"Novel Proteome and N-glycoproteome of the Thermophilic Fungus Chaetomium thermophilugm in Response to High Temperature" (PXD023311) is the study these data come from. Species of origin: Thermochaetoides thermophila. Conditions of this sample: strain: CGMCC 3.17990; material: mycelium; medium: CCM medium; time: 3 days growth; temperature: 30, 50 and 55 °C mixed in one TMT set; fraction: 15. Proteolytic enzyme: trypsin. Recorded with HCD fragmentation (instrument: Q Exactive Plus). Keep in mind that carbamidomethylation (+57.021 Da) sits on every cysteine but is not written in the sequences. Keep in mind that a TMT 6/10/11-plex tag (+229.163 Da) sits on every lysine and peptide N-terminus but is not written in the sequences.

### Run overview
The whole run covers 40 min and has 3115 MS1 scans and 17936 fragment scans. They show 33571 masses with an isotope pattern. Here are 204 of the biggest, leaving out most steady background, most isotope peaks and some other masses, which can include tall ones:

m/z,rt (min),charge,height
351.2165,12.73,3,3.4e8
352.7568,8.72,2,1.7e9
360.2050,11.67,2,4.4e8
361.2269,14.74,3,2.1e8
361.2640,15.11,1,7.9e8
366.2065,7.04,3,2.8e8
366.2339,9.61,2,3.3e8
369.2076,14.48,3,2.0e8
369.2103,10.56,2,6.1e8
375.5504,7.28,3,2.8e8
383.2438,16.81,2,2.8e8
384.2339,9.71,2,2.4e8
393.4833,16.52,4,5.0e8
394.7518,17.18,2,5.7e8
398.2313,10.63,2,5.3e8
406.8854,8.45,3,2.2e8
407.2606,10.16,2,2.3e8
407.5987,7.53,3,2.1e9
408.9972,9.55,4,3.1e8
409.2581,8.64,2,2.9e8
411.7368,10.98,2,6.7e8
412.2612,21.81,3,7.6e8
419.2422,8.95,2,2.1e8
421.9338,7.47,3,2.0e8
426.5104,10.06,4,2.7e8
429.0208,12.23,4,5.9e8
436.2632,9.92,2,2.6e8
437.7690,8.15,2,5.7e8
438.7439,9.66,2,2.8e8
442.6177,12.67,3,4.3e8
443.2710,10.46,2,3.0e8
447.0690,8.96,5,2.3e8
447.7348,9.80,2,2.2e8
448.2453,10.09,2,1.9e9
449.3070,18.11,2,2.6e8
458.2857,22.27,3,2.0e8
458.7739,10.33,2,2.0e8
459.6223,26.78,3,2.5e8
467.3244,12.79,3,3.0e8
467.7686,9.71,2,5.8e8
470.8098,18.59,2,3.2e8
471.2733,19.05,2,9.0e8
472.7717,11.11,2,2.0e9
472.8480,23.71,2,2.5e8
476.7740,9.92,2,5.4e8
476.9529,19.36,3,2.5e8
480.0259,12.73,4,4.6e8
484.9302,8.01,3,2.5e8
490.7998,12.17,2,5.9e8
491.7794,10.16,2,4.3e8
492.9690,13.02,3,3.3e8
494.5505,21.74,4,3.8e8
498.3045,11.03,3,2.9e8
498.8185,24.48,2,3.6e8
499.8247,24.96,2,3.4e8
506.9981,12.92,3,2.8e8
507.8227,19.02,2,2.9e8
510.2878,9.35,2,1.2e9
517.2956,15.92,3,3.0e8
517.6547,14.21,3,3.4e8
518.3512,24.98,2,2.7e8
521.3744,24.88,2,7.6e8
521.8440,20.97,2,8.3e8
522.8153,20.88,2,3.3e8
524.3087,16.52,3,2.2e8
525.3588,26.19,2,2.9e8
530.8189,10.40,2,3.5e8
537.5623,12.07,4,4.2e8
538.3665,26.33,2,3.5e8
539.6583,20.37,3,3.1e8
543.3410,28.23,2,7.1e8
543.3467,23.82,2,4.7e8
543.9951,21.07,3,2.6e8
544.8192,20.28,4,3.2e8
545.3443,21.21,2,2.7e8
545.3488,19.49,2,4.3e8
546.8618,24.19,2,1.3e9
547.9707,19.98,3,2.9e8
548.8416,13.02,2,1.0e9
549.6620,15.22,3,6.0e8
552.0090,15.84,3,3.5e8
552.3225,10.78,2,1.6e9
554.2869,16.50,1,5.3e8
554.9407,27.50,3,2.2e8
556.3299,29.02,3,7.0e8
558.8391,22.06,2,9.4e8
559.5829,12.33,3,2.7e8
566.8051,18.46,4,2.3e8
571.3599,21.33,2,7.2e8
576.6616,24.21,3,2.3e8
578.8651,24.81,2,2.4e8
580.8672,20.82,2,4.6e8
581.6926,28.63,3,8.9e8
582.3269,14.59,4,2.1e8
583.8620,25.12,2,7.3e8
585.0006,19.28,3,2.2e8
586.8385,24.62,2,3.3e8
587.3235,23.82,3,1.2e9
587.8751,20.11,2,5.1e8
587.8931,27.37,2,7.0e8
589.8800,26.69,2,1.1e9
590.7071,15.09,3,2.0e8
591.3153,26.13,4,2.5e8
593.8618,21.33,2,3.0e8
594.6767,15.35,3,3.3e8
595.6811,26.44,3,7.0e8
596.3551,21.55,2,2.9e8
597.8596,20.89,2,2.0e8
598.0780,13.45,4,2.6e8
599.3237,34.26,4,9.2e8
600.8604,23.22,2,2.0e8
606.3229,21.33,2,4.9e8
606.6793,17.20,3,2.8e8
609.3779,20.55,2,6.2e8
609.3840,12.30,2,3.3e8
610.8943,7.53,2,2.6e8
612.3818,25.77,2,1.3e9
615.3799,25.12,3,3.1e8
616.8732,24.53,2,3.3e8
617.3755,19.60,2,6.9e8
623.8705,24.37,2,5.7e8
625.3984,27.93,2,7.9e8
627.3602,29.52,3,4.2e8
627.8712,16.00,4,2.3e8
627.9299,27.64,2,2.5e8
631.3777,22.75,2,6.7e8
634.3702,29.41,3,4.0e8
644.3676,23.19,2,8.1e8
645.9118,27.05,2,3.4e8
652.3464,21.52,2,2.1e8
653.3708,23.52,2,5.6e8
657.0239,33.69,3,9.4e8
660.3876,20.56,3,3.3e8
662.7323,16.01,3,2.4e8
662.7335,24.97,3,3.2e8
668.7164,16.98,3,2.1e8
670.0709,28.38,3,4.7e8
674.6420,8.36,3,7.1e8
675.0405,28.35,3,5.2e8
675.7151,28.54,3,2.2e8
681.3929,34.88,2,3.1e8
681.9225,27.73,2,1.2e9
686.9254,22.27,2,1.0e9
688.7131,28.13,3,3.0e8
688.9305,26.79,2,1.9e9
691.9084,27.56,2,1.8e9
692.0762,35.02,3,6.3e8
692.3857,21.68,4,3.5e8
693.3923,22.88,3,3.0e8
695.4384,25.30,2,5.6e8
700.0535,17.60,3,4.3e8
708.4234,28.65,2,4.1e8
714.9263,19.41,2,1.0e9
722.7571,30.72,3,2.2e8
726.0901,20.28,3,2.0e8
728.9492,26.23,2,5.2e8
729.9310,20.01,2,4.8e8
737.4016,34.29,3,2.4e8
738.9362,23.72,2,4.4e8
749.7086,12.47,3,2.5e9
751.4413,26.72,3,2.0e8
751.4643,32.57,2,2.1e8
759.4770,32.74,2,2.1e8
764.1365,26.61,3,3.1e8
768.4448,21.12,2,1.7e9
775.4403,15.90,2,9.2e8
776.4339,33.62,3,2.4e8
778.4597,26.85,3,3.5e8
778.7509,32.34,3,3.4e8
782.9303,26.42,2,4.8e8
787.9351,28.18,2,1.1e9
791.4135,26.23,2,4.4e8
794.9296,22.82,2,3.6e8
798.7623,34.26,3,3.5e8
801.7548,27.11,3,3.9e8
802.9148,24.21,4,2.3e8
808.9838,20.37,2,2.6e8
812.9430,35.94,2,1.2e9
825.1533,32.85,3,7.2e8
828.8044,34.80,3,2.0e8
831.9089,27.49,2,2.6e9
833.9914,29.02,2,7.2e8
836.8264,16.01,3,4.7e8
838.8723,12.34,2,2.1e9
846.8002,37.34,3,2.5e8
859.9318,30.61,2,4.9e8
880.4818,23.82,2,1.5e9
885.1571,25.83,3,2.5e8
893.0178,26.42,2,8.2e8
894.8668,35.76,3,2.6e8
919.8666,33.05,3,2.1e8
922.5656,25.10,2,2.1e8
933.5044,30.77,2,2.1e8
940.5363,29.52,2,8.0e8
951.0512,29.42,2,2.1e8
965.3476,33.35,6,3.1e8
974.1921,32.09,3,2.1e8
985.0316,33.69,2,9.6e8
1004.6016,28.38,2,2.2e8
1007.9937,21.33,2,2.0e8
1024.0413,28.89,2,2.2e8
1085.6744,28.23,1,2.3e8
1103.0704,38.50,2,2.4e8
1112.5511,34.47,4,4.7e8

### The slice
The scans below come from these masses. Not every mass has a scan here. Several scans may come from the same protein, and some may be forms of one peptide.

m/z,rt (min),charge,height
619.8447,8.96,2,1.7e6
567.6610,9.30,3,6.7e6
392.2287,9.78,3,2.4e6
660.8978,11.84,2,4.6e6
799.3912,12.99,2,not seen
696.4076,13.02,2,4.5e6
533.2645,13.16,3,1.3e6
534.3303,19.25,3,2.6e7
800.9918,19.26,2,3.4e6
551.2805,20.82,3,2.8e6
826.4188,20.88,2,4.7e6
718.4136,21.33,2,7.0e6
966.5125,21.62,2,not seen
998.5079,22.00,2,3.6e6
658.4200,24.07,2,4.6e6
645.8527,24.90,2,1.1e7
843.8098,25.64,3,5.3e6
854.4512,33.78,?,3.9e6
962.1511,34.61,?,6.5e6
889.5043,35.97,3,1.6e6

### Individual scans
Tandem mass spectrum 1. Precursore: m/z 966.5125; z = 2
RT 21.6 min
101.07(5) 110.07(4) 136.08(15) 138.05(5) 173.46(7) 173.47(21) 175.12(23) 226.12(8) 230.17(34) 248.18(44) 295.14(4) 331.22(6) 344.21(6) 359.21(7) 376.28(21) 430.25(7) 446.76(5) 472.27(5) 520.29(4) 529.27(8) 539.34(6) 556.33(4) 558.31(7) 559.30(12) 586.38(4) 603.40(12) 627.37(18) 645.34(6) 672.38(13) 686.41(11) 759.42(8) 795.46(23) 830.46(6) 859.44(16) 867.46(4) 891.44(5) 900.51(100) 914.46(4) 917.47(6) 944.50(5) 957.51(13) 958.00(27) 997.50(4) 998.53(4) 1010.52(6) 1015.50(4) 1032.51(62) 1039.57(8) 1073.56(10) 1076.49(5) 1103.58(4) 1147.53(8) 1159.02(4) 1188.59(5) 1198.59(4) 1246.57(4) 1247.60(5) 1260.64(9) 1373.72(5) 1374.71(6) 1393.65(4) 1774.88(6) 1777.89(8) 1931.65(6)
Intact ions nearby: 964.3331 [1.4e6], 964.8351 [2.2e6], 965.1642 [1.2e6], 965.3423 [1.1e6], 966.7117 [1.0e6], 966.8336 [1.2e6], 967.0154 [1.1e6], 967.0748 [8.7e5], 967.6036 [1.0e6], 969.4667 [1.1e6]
Peptide candidates: {"NQSLSASDPSVILTDR": "99%"}
From: Protein sip5 (CTHT_0046520, G0S9N4, Chaetomium thermophilum)
Peak identities: imm Q (101.07); y_1 (175.12); whole tag (230.17); b_1 (344.21); b_2 (472.27); b_3 (559.30); b_4 (672.38); b_5 (759.42); b_6 (830.46); y_8 (900.51); parent-H2O^2 (957.51); parent-NH3^2 (958.00); b_8 (1032.51); b_10-H2O (1198.59); y_12 (1260.64); y_13 (1373.72)
Another precursor seems to contribute: EAQSVDGCAVFYK [z=2] - y_1 (376.28); b_2 (430.25); y_2 (539.34); b_3 (558.31); b_4 (645.34); y_3 (686.41); b_6 (859.44); y_7 (1073.56); b_8 (1076.49); b_9 (1147.53); y_8 (1188.59); b_11 (1393.65)

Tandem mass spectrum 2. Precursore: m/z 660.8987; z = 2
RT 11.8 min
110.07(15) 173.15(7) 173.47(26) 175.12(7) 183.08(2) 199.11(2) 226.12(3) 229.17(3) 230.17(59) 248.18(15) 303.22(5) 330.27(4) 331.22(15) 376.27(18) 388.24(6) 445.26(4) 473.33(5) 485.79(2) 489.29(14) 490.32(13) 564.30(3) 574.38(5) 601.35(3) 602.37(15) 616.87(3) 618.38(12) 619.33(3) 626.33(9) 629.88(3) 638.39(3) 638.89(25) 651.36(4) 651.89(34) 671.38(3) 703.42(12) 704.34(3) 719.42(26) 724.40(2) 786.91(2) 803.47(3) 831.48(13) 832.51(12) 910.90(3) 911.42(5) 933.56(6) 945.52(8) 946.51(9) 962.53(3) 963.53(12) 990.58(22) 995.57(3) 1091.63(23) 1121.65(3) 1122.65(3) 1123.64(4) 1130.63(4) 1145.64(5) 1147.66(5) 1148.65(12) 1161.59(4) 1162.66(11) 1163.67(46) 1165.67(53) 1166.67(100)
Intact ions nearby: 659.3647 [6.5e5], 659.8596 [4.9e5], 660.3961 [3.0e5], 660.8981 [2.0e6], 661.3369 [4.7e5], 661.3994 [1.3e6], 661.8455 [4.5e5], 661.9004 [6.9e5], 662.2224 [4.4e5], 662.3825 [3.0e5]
Peptide candidates: {"TGTLTQNK": "99%"}
From: Calcium-transporting ATPase (CTHT_0042900, G0SAN4, Chaetomium thermophilum)
Peak identities: whole tag (230.17); a_1 (303.22); b_1 (331.22); y_1 (376.27); b_2 (388.24); b_3 (489.29); y_2 (490.32); a_4 (574.38); y_3-NH3 (601.35); b_4 (602.37); y_3 (618.38); parent-H2O^2 (651.89); b_5 (703.42); y_4 (719.42); b_6 (831.48); y_5 (832.51); y_6 (933.56); b_7 (945.52); y_7 (990.58)

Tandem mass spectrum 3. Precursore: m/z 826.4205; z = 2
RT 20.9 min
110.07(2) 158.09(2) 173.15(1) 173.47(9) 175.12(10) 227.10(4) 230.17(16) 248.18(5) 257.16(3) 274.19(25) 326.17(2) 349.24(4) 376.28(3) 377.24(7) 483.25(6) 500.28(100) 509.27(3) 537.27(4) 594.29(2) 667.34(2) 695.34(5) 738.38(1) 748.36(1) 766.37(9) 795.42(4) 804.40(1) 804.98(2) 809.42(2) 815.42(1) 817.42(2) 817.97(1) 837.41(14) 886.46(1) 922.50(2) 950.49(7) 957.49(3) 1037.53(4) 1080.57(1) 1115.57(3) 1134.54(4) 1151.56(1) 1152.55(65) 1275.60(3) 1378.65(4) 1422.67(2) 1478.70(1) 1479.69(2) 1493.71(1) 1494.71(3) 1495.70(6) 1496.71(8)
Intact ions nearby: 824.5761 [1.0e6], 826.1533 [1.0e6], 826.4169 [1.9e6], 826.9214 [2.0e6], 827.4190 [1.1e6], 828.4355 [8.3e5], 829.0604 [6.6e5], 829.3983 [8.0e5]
Peptide candidates: {"FCGTAALSDPEVR": "99%"}
From: VHS domain-containing protein (CTHT_0044250, G0S921, Chaetomium thermophilum)
Peak identities: y_1-NH3 (158.09); y_1 (175.12); PE internal (227.10); whole tag (230.17); y_2-NH3 (257.16); y_2 (274.19); PEV internal (326.17); a_1 (349.24); b_1 (377.24); y_4-NH3 (483.25); y_4 (500.28); a_2 (509.27); b_2 (537.27); b_3 (594.29); a_4 (667.34); b_4 (695.34); a_5 (738.38); b_5-H2O (748.36); b_5 (766.37); a_6 (809.42); y_7 (815.42); parent-H2O^2 (817.42); b_6 (837.41); y_8 (886.46); a_7 (922.50); b_7 (950.49); y_9 (957.49); b_8 (1037.53); y_11 (1115.57); b_9-H2O (1134.54); b_9 (1152.55); y_12 (1275.60); b_11 (1378.65)

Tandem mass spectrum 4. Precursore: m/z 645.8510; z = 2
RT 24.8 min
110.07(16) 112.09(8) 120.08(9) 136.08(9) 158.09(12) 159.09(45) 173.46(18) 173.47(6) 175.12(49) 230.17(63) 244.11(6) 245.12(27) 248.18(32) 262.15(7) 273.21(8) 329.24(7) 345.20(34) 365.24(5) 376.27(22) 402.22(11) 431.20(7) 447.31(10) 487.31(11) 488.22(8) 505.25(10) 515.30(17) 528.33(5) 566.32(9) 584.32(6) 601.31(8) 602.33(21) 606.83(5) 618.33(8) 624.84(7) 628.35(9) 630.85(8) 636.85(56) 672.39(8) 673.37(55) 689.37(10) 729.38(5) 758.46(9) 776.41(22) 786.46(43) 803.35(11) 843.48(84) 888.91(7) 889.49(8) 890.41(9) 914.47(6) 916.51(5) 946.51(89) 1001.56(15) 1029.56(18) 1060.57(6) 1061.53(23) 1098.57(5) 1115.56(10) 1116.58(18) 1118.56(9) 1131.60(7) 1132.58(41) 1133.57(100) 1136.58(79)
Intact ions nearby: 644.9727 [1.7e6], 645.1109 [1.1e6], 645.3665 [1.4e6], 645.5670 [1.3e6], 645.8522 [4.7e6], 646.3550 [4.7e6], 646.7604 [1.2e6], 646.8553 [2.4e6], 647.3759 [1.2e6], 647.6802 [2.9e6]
Peptide candidates: {"DGLSALGWSR": "99%"}
From: Protein transport protein SFT2 (CTHT_0009930, G0S0G4, Chaetomium thermophilum)
Peak identities: imm R-NH3 (112.09); y_1-NH3 (158.09); imm W (159.09); y_1 (175.12); whole tag (230.17); GW internal (244.11); y_2-NH3 (245.12); y_2 (262.15); b_1 (345.20); b_2 (402.22); y_3-NH3 (431.20); a_3 (487.31); y_4-NH3 (488.22); y_4 (505.25); b_3 (515.30); b_4-H2O (584.32); y_5-NH3 (601.31); b_4 (602.33); y_5 (618.33); parent-H2O^2 (636.85); b_5 (673.37); y_6 (689.37); a_6 (758.46); y_7 (776.41); b_6 (786.46); b_7 (843.48); y_8 (889.49); y_9 (946.51); a_8 (1001.56); b_8 (1029.56); b_9 (1116.58)

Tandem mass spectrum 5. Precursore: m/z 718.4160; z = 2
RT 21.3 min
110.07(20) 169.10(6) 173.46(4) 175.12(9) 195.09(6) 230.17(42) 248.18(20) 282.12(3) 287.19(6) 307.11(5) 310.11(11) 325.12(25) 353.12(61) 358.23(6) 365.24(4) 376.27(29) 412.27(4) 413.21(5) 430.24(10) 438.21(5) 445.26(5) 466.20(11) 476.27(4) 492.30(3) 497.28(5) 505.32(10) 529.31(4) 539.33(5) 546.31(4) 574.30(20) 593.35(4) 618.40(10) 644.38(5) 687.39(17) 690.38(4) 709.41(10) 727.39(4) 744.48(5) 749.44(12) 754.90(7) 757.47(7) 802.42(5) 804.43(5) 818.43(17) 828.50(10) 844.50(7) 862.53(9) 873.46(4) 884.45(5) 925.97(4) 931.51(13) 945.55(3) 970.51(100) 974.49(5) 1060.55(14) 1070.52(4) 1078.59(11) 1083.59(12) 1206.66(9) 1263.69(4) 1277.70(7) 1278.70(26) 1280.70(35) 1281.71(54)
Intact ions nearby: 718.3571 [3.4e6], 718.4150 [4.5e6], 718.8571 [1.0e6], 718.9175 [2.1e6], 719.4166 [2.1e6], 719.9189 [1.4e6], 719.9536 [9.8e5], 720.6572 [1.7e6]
Peptide candidates: {"GASEIMLEK": "99%"}
From: Calcium-transporting ATPase (CTHT_0042900, G0SAN4, Chaetomium thermophilum)
Peak identities: whole tag (230.17); b_1 (287.19); b_2 (358.23); y_1 (376.27); b_3 (445.26); y_2 (505.32); a_4 (546.31); b_4 (574.30); y_3 (618.40); b_5 (687.39); parent-H2O^2 (709.41); y_4 (749.44); b_6 (818.43); y_5 (862.53); b_7 (931.51); b_8 (1060.55); y_7 (1078.59)

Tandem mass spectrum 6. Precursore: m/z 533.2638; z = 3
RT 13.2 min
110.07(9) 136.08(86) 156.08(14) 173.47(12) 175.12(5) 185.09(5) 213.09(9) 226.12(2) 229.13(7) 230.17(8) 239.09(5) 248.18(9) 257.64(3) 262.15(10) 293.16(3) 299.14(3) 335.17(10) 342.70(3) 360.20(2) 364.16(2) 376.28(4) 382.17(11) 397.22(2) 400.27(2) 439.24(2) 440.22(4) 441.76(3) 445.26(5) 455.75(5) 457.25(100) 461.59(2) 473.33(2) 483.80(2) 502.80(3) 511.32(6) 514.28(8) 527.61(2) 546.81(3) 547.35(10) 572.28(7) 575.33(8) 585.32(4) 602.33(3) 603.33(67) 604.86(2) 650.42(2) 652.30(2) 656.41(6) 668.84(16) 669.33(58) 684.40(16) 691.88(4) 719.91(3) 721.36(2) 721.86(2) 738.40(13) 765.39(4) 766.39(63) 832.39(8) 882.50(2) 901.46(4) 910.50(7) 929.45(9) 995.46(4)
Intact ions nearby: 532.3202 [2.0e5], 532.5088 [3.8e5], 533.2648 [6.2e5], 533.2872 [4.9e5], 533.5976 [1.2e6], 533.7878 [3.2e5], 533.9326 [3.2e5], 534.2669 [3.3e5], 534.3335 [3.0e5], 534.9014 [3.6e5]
Peptide candidates: {"SQSAYYPDPQGR": "99%"}
From: SH3b domain-containing protein (CTHT_0064900, G0SG36, Chaetomium thermophilum)
Peak identities: imm Y (136.08); y_1 (175.12); PD-CO internal (185.09); PD internal (213.09); PQ internal (226.12); y_4^2 (229.13); whole tag (230.17); y_6^2 (335.17); y_3 (360.20); y_4-H2O (439.24); y_4-NH3 (440.22); b_2 (445.26); y_4 (457.25); b_3-H2O (514.28); y_5 (572.28); a_4 (575.33); b_4-H2O (585.32); b_4 (603.33); y_6-NH3 (652.30); y_6 (669.33); a_5 (738.40); b_5 (766.39); y_7 (832.39); a_6 (901.46); b_6 (929.45); y_8 (995.46)

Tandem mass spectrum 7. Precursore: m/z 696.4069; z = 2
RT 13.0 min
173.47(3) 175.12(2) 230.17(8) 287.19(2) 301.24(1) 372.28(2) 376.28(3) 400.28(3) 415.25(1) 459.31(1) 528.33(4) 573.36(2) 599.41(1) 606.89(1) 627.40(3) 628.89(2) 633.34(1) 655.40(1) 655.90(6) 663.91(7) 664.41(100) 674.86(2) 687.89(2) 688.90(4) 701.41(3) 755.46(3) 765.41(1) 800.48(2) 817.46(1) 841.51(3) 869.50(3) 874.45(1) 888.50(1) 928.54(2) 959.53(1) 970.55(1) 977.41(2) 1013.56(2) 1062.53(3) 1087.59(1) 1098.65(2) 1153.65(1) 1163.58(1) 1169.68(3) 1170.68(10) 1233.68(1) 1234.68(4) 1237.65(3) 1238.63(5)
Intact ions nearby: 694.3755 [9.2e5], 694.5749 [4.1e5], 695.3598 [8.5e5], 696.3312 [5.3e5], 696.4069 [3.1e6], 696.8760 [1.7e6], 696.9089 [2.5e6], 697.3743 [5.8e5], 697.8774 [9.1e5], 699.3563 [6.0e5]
Peptide candidates: {"GLQVQNM[+15.9949]K": "90%"}
From: Fe2OG dioxygenase domain-containing protein (CTHT_0058300, G0SCS9, Chaetomium thermophilum)
Peak identities: whole tag (230.17); b_1 (287.19); a_2 (372.28); y_1 (376.28); b_2 (400.28); y_2-CH4SO (459.31); b_3 (528.33); y_3-CH4SO (573.36); a_4 (599.41); b_4 (627.40); parent-CH4SO^2 (664.41); parent-NH3^2 (687.89); y_4-CH4SO (701.41); b_5 (755.46); y_4 (765.41); y_5-CH4SO (800.48); a_6 (841.51); b_6 (869.50); y_6-CH4SO (928.54)

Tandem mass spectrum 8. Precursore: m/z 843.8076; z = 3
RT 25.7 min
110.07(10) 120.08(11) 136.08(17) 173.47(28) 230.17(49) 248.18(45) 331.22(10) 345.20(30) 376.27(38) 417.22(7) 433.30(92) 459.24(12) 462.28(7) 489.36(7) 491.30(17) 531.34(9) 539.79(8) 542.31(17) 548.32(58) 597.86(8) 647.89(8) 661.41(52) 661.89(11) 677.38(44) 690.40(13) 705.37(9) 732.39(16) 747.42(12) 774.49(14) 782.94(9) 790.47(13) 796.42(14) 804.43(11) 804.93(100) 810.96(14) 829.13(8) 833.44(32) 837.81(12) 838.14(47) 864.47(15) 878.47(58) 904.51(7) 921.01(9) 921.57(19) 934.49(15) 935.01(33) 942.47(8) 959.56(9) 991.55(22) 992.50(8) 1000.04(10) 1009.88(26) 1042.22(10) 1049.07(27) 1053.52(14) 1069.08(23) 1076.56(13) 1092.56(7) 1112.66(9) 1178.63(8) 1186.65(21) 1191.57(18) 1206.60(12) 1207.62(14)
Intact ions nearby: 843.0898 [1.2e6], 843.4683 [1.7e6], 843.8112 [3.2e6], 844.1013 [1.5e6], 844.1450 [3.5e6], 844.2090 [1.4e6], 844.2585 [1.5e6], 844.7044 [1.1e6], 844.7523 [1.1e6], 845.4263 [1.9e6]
Peptide candidates: no peptide assigned

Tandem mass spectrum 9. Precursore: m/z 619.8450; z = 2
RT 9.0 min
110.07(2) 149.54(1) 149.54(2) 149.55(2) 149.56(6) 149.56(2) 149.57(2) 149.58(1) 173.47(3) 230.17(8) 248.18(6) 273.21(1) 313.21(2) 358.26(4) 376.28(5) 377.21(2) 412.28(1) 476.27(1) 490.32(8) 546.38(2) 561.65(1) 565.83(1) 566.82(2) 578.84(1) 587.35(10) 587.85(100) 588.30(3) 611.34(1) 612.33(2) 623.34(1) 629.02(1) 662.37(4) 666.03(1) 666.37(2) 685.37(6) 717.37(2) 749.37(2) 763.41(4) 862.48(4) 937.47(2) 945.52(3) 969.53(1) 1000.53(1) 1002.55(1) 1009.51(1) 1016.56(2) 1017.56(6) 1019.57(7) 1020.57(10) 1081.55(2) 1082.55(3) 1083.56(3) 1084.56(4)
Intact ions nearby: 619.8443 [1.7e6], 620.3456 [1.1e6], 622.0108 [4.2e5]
Peptide candidates: {"M[+15.9949]VTGDNK": "99%"}
From: Calcium-transporting ATPase (CTHT_0042900, G0SAN4, Chaetomium thermophilum)
Peak identities: whole tag (230.17); y_1-H2O (358.26); y_1 (376.28); b_1 (377.21); b_2-CH4SO (412.28); b_2 (476.27); y_2 (490.32); parent-CH4SO^2 (587.85); parent-NH3^2 (611.34); y_4 (662.37); b_5-CH4SO (685.37); b_5 (749.37); y_5 (763.41); y_6 (862.48)

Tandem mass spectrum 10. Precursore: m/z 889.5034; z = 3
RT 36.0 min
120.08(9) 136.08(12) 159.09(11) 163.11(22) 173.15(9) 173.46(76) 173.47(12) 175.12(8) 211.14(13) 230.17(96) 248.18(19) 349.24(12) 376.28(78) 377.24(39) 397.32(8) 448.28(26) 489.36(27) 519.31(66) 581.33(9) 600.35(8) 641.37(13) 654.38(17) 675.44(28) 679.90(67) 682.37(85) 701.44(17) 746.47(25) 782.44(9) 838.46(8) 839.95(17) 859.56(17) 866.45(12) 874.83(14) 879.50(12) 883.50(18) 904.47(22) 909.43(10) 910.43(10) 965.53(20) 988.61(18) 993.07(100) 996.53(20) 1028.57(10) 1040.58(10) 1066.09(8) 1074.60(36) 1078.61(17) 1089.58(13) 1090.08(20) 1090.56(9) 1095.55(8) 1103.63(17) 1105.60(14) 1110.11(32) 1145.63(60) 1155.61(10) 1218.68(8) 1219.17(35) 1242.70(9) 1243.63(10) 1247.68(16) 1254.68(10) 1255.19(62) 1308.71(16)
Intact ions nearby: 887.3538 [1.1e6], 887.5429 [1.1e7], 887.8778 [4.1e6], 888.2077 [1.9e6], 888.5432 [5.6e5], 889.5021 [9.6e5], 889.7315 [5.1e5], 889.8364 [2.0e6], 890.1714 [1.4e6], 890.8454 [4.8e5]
Peptide candidates: {"FAAYPSVITEVRDELAWLK": "99%"}
From: Calcium-transporting ATPase (CTHT_0042900, G0SAN4, Chaetomium thermophilum)
Peak identities: imm F (120.08); imm Y (136.08); imm W (159.09); whole tag (230.17); a_1 (349.24); y_1 (376.28); b_1 (377.24); b_2 (448.28); y_2 (489.36); b_3 (519.31); a_4 (654.38); y_3 (675.44); y_9^2 (679.90); b_4 (682.37); y_4 (746.47); b_12^2 (782.44); b_13^2 (839.95); y_5 (859.56); b_6 (866.45); parent-H2O^3 (883.50); b_14^2 (904.47); b_7 (965.53); y_6 (988.61); y_15^2 (993.07); b_16^2 (996.53); y_16-NH3^2 (1066.09); y_16^2 (1074.60); b_8 (1078.61); b_17^2 (1089.58); b_17^2 iso1 (1090.08); y_7 (1103.63); y_17^2 (1110.11); y_18^2 (1145.63); y_8-NH3 (1242.70); b_10 (1308.71)

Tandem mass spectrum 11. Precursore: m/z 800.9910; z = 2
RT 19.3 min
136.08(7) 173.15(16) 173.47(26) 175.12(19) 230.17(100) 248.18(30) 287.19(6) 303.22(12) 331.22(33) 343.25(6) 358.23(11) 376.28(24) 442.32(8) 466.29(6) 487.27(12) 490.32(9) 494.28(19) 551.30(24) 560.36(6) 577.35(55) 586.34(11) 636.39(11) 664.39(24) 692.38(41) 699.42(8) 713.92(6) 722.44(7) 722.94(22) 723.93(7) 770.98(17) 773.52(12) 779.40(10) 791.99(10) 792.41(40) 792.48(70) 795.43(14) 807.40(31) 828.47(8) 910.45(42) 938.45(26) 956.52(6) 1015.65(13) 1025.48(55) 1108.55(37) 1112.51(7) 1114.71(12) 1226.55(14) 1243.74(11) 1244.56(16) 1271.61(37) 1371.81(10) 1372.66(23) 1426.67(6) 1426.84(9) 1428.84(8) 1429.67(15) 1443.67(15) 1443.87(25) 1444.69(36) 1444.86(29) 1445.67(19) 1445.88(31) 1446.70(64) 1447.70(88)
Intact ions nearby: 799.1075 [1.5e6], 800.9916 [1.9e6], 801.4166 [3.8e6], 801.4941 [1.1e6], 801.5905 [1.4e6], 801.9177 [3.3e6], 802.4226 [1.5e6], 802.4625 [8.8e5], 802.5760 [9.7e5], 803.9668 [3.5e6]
Peptide candidates: {"QEVLEQLKR": "99%"}
From: Endocytosis protein 3 (CTHT_0038390, G0S8K3, Chaetomium thermophilum)
Peak identities: y_1 (175.12); whole tag (230.17); b_1 (358.23); b_2 (487.27); b_3 (586.34); b_4 (699.42); b_8^2 (713.92); y_4 (773.52); parent-H2O^2 (791.99); parent-NH3^2 (792.48); b_5 (828.47); b_6 (956.52); y_6 (1015.65); y_7 (1114.71); y_8 (1243.74); b_8 (1426.84)
Another precursor seems to contribute: TYGLMDDSNK [z=2] - y_1 (376.28); y_2 (490.32); b_2 (494.28); b_3 (551.30); y_3 (577.35); b_4 (664.39); y_4 (692.38); b_5 (795.43); y_5 (807.40); b_6 (910.45); y_6 (938.45); b_7 (1025.48); y_8 (1108.55); b_8 (1112.51); b_9 (1226.55); y_9 (1271.61)

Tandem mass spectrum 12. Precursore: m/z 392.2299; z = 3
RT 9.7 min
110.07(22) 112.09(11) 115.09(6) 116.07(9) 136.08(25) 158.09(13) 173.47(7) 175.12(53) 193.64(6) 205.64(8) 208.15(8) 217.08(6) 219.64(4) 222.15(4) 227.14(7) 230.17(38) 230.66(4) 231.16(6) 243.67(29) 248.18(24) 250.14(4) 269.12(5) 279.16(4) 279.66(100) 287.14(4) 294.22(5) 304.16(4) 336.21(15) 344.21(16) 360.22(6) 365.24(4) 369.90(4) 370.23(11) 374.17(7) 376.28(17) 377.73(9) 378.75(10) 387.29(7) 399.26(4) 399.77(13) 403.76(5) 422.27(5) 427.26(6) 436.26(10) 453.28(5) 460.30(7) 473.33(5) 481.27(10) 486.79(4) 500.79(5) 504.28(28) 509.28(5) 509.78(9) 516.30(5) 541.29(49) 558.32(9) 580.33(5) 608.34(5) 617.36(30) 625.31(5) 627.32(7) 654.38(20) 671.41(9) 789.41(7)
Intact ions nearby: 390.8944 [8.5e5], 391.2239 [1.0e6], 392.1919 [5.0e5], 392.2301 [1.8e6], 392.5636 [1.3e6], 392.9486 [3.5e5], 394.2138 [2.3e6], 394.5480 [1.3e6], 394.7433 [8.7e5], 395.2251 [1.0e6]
Peptide candidates: {"RGDLISER": "99%"}
From: NADH-ubiquinone oxidoreductase B15 subunit (CTHT_0024350, G0S5C8, Chaetomium thermophilum)
Peak identities: imm R-NH3 (112.09); y_1-NH3 (158.09); y_1 (175.12); b_1^2 (193.64); SE internal (217.08); b_2^2 (222.15); whole tag (230.17); b_3^2 (279.66); y_2-NH3 (287.14); y_2 (304.16); b_4^2 (336.21); y_3-NH3 (374.17); b_6-H2O^2 (427.26); b_6^2 (436.26); b_7^2 (500.79); y_4 (504.28); b_3-NH3 (541.29); b_3 (558.32); y_5 (617.36); b_4-NH3 (654.38); b_4 (671.41); y_7 (789.41)

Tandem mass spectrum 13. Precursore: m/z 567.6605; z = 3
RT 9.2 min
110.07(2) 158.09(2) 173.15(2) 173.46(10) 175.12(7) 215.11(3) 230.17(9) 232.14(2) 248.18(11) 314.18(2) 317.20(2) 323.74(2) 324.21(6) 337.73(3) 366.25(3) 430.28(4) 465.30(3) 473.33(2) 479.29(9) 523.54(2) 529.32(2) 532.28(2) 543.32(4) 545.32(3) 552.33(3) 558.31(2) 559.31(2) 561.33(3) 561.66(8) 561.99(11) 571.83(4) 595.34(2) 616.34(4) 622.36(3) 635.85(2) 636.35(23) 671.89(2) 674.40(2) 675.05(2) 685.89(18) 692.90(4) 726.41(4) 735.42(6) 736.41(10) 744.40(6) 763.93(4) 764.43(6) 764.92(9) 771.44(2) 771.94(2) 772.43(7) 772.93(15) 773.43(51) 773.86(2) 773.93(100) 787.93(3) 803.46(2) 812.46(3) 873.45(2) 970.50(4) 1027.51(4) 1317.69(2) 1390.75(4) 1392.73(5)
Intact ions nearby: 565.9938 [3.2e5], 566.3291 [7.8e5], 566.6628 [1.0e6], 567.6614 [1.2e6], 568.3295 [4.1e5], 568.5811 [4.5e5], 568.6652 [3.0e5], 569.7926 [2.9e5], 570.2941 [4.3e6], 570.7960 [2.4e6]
Peptide candidates: {"SKGPEQGEVVGR": "99%"}
From: Monooxygenase-like protein (CTHT_0019490, G0S333, Chaetomium thermophilum)
Peak identities: y_1-NH3 (158.09); y_1 (175.12); y_2-NH3 (215.11); whole tag (230.17); y_2 (232.14); y_3-NH3 (314.18); b_1 (317.20); b_2^2 (337.73); b_3^2 (366.25); y_4 (430.28); b_5^2 (479.29); b_6^2 (543.32); y_5 (559.31); parent-H2O^3 (561.66); parent-NH3^3 (561.99); b_7^2 (571.83); y_6 (616.34); b_8^2 (636.35); b_9^2 (685.89); y_11^2 (692.90); b_10-H2O^2 (726.41); b_10^2 (735.42); y_7 (744.40); b_11^2 (763.93); b_11^2 iso1 (764.43); y_8 (873.45); y_9 (970.50); y_10 (1027.51)

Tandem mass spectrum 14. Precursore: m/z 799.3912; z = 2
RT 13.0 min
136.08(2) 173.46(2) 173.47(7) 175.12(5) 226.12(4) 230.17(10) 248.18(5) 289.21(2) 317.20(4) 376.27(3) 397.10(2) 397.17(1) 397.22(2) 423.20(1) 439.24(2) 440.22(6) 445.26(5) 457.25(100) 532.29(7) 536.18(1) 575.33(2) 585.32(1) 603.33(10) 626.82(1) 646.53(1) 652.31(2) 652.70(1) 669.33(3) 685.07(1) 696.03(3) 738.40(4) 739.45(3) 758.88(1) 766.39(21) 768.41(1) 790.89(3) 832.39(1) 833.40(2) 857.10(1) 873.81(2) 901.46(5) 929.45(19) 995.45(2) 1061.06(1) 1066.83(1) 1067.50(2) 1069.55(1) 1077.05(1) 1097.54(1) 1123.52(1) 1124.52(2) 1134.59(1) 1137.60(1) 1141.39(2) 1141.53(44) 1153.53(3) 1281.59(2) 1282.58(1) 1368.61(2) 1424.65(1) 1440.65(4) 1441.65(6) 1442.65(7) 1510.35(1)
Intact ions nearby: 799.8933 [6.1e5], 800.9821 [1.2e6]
Same neutral mass as scan 6, at another charge and at about the same time. The peaks in common include that scan's b_4, b_5, b_6, y_1, y_4, y_6, y_7 and y_8.
Peptide candidates: {"SQSAYYPDPQGR": "99%"}
From: SH3b domain-containing protein (CTHT_0064900, G0SG36, Chaetomium thermophilum)
Peak identities: imm Y (136.08); y_1 (175.12); PQ internal (226.12); whole tag (230.17); a_1 (289.21); b_1 (317.20); y_4-H2O (439.24); y_4-NH3 (440.22); b_2 (445.26); y_4 (457.25); b_3 (532.29); a_4 (575.33); b_4-H2O (585.32); b_4 (603.33); y_6-NH3 (652.31); y_6 (669.33); a_5 (738.40); b_5 (766.39); parent-NH3^2 (790.89); y_7 (832.39); a_6 (901.46); b_6 (929.45); y_8 (995.45); b_8-H2O (1123.52); b_8-H2O iso1 (1124.52); b_8 (1141.53); y_10 (1153.53); y_11 (1281.59)

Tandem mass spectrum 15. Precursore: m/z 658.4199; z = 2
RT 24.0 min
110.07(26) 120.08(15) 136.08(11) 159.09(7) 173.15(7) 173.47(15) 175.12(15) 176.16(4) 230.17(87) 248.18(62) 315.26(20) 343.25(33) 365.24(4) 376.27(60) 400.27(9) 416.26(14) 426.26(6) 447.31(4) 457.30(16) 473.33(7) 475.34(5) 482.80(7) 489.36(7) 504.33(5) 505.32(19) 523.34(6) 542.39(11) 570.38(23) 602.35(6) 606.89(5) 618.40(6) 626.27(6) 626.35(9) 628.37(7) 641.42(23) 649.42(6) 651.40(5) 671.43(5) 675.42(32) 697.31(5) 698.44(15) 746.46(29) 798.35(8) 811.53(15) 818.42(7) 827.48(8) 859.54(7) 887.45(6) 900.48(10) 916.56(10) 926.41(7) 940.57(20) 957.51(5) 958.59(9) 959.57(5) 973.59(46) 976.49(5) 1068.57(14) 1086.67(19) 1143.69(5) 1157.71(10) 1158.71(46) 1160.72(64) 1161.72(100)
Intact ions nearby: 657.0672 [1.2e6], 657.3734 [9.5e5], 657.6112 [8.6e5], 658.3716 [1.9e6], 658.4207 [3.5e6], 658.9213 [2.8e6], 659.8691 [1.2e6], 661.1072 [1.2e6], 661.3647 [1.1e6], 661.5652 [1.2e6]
Peptide candidates: {"LGGLAGIEK": "99%"}
From: Calcium-transporting ATPase (CTHT_0042900, G0SAN4, Chaetomium thermophilum)
Peak identities: whole tag (230.17); a_1 (315.26); b_1 (343.25); y_1 (376.27); b_2 (400.27); b_3 (457.30); y_2 (505.32); a_4 (542.39); b_4 (570.38); y_3 (618.40); b_5 (641.42); parent-H2O^2 (649.42); y_4 (675.42); b_6 (698.44); y_5 (746.46); b_7 (811.53); y_6 (859.54); y_7 (916.56); b_8 (940.57); y_8 (973.59)

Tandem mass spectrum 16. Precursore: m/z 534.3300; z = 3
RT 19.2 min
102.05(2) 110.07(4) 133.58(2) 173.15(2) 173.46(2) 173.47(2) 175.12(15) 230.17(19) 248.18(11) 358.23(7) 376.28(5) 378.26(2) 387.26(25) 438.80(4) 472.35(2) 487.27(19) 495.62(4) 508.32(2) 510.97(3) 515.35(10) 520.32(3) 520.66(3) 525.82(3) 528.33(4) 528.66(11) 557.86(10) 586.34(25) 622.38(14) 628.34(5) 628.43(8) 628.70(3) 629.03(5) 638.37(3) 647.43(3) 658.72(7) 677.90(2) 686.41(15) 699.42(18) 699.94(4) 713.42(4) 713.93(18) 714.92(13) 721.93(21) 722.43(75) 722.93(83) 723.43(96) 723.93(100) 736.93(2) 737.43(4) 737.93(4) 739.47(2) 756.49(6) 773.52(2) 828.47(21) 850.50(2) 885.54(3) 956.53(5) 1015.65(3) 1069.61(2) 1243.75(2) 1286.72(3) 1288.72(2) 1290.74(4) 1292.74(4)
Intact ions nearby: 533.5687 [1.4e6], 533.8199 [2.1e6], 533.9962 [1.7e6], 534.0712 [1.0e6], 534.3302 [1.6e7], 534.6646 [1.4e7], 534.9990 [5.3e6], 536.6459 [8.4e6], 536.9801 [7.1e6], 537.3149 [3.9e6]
Same neutral mass as scan 11, in a different charge state and at about the same time. Shared peaks include scan 11's b_4, b_5, b_6, b_8^2, y_1, y_4, y_6 and y_8.
Peptide candidates: {"QEVLEQLKR": "99%"}
From: Endocytosis protein 3 (CTHT_0038390, G0S8K3, Chaetomium thermophilum)
Peak identities: imm E (102.05); y_1 (175.12); whole tag (230.17); b_1 (358.23); y_4^2 (387.26); b_2 (487.27); y_6^2 (508.32); y_2-NH3 (515.35); parent-H2O^3 (528.33); parent-NH3^3 (528.66); y_7^2 (557.86); b_3 (586.34); y_8^2 (622.38); y_3-NH3 (628.43); b_4 (699.42); b_8^2 (713.93); y_4-NH3 (756.49); y_4 (773.52); b_5 (828.47); y_5-NH3 (885.54); b_6 (956.53); y_6 (1015.65); b_7 (1069.61); y_8 (1243.75)

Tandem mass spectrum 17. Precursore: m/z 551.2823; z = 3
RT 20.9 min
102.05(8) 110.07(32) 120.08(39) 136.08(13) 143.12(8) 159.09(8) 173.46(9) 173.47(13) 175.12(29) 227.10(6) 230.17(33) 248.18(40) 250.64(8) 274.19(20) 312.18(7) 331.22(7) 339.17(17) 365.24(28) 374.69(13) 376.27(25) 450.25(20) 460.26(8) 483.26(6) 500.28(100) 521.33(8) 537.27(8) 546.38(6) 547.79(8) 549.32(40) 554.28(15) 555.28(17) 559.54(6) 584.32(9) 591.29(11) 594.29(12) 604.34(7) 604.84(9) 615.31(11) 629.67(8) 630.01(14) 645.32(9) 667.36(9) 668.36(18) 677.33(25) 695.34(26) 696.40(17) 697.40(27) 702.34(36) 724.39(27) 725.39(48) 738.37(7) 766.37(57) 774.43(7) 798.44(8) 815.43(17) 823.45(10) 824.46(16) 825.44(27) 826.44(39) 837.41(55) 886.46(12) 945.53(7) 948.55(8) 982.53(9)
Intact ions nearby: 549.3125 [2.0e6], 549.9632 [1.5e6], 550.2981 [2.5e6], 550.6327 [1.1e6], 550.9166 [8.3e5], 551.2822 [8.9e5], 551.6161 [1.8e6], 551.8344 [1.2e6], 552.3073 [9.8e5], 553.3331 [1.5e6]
Same neutral mass as scan 3, in a different charge state and at about the same time. The peaks in common include scan 3's b_4, b_5, b_6, y_1, y_2, y_4, y_7 and y_8.
Peptide candidates: {"FCGTAALSDPEVR": "99%"}
From: VHS domain-containing protein (CTHT_0044250, G0S921, Chaetomium thermophilum)
Peak identities: imm E (102.05); imm F (120.08); y_1 (175.12); whole tag (230.17); y_4^2 (250.64); y_2 (274.19); y_4-NH3 (483.26); y_4 (500.28); b_2 (537.27); b_3 (594.29); y_5 (615.31); b_4-H2O (677.33); b_4 (695.34); y_6 (702.34); b_5 (766.37); y_7 (815.43); b_6 (837.41); y_8 (886.46)
Another precursor seems to contribute: GYVFEVGINQHR [z=3] - y_2 (312.18); b_2 (450.25); b_3 (549.32); y_4 (554.28); y_5 (667.36); b_4 (696.40); y_6 (724.39); y_7 (823.45)

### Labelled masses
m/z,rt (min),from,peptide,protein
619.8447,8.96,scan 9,M[+15.9949]VTGDNK,Calcium-transporting ATPase (G0SAN4)
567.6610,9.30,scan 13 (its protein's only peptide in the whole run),SKGPEQGEVVGR,Monooxygenase-like protein (G0S333) (rests on one peptide)
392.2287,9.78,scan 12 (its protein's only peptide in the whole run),RGDLISER,NADH-ubiquinone oxidoreductase B15 subunit (G0S5C8) (rests on one peptide)
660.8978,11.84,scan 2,TGTLTQNK,Calcium-transporting ATPase (G0SAN4)
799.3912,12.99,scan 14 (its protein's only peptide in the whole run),SQSAYYPDPQGR,SH3b domain-containing protein (G0SG36) (rests on one peptide)
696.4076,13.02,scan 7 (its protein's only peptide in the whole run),GLQVQNM[+15.9949]K,Fe2OG dioxygenase domain-containing protein (G0SCS9) (rests on one peptide)
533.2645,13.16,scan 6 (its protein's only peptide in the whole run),SQSAYYPDPQGR,SH3b domain-containing protein (G0SG36) (rests on one peptide)
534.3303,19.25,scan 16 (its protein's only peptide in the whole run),QEVLEQLKR,Endocytosis protein 3 (G0S8K3) (rests on one peptide)
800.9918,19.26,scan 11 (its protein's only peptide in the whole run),QEVLEQLKR,Endocytosis protein 3 (G0S8K3) (rests on one peptide)
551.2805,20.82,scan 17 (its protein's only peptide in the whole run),FCGTAALSDPEVR,VHS domain-containing protein (G0S921) (rests on one peptide)
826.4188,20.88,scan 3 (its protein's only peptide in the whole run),FCGTAALSDPEVR,VHS domain-containing protein (G0S921) (rests on one peptide)
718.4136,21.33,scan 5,GASEIMLEK,Calcium-transporting ATPase (G0SAN4)
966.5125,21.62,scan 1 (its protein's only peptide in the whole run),NQSLSASDPSVILTDR,Protein sip5 (G0S9N4) (rests on one peptide)
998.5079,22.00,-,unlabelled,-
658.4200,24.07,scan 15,LGGLAGIEK,Calcium-transporting ATPase (G0SAN4)
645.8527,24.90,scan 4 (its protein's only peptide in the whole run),DGLSALGWSR,Protein transport protein SFT2 (G0S0G4) (rests on one peptide)
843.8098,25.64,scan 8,unlabelled,-
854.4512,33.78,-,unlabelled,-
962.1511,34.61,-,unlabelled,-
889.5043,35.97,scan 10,FAAYPSVITEVRDELAWLK,Calcium-transporting ATPase (G0SAN4)

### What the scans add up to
- Scans 2, 5, 9, 10 and 15: 5 peptides of Calcium-transporting ATPase (CTHT_0042900, G0SAN4, Chaetomium thermophilum). These scans cover residues 185-193, 584-591, 721-729, 834-840 and 1206-1224 of its 1431 residues.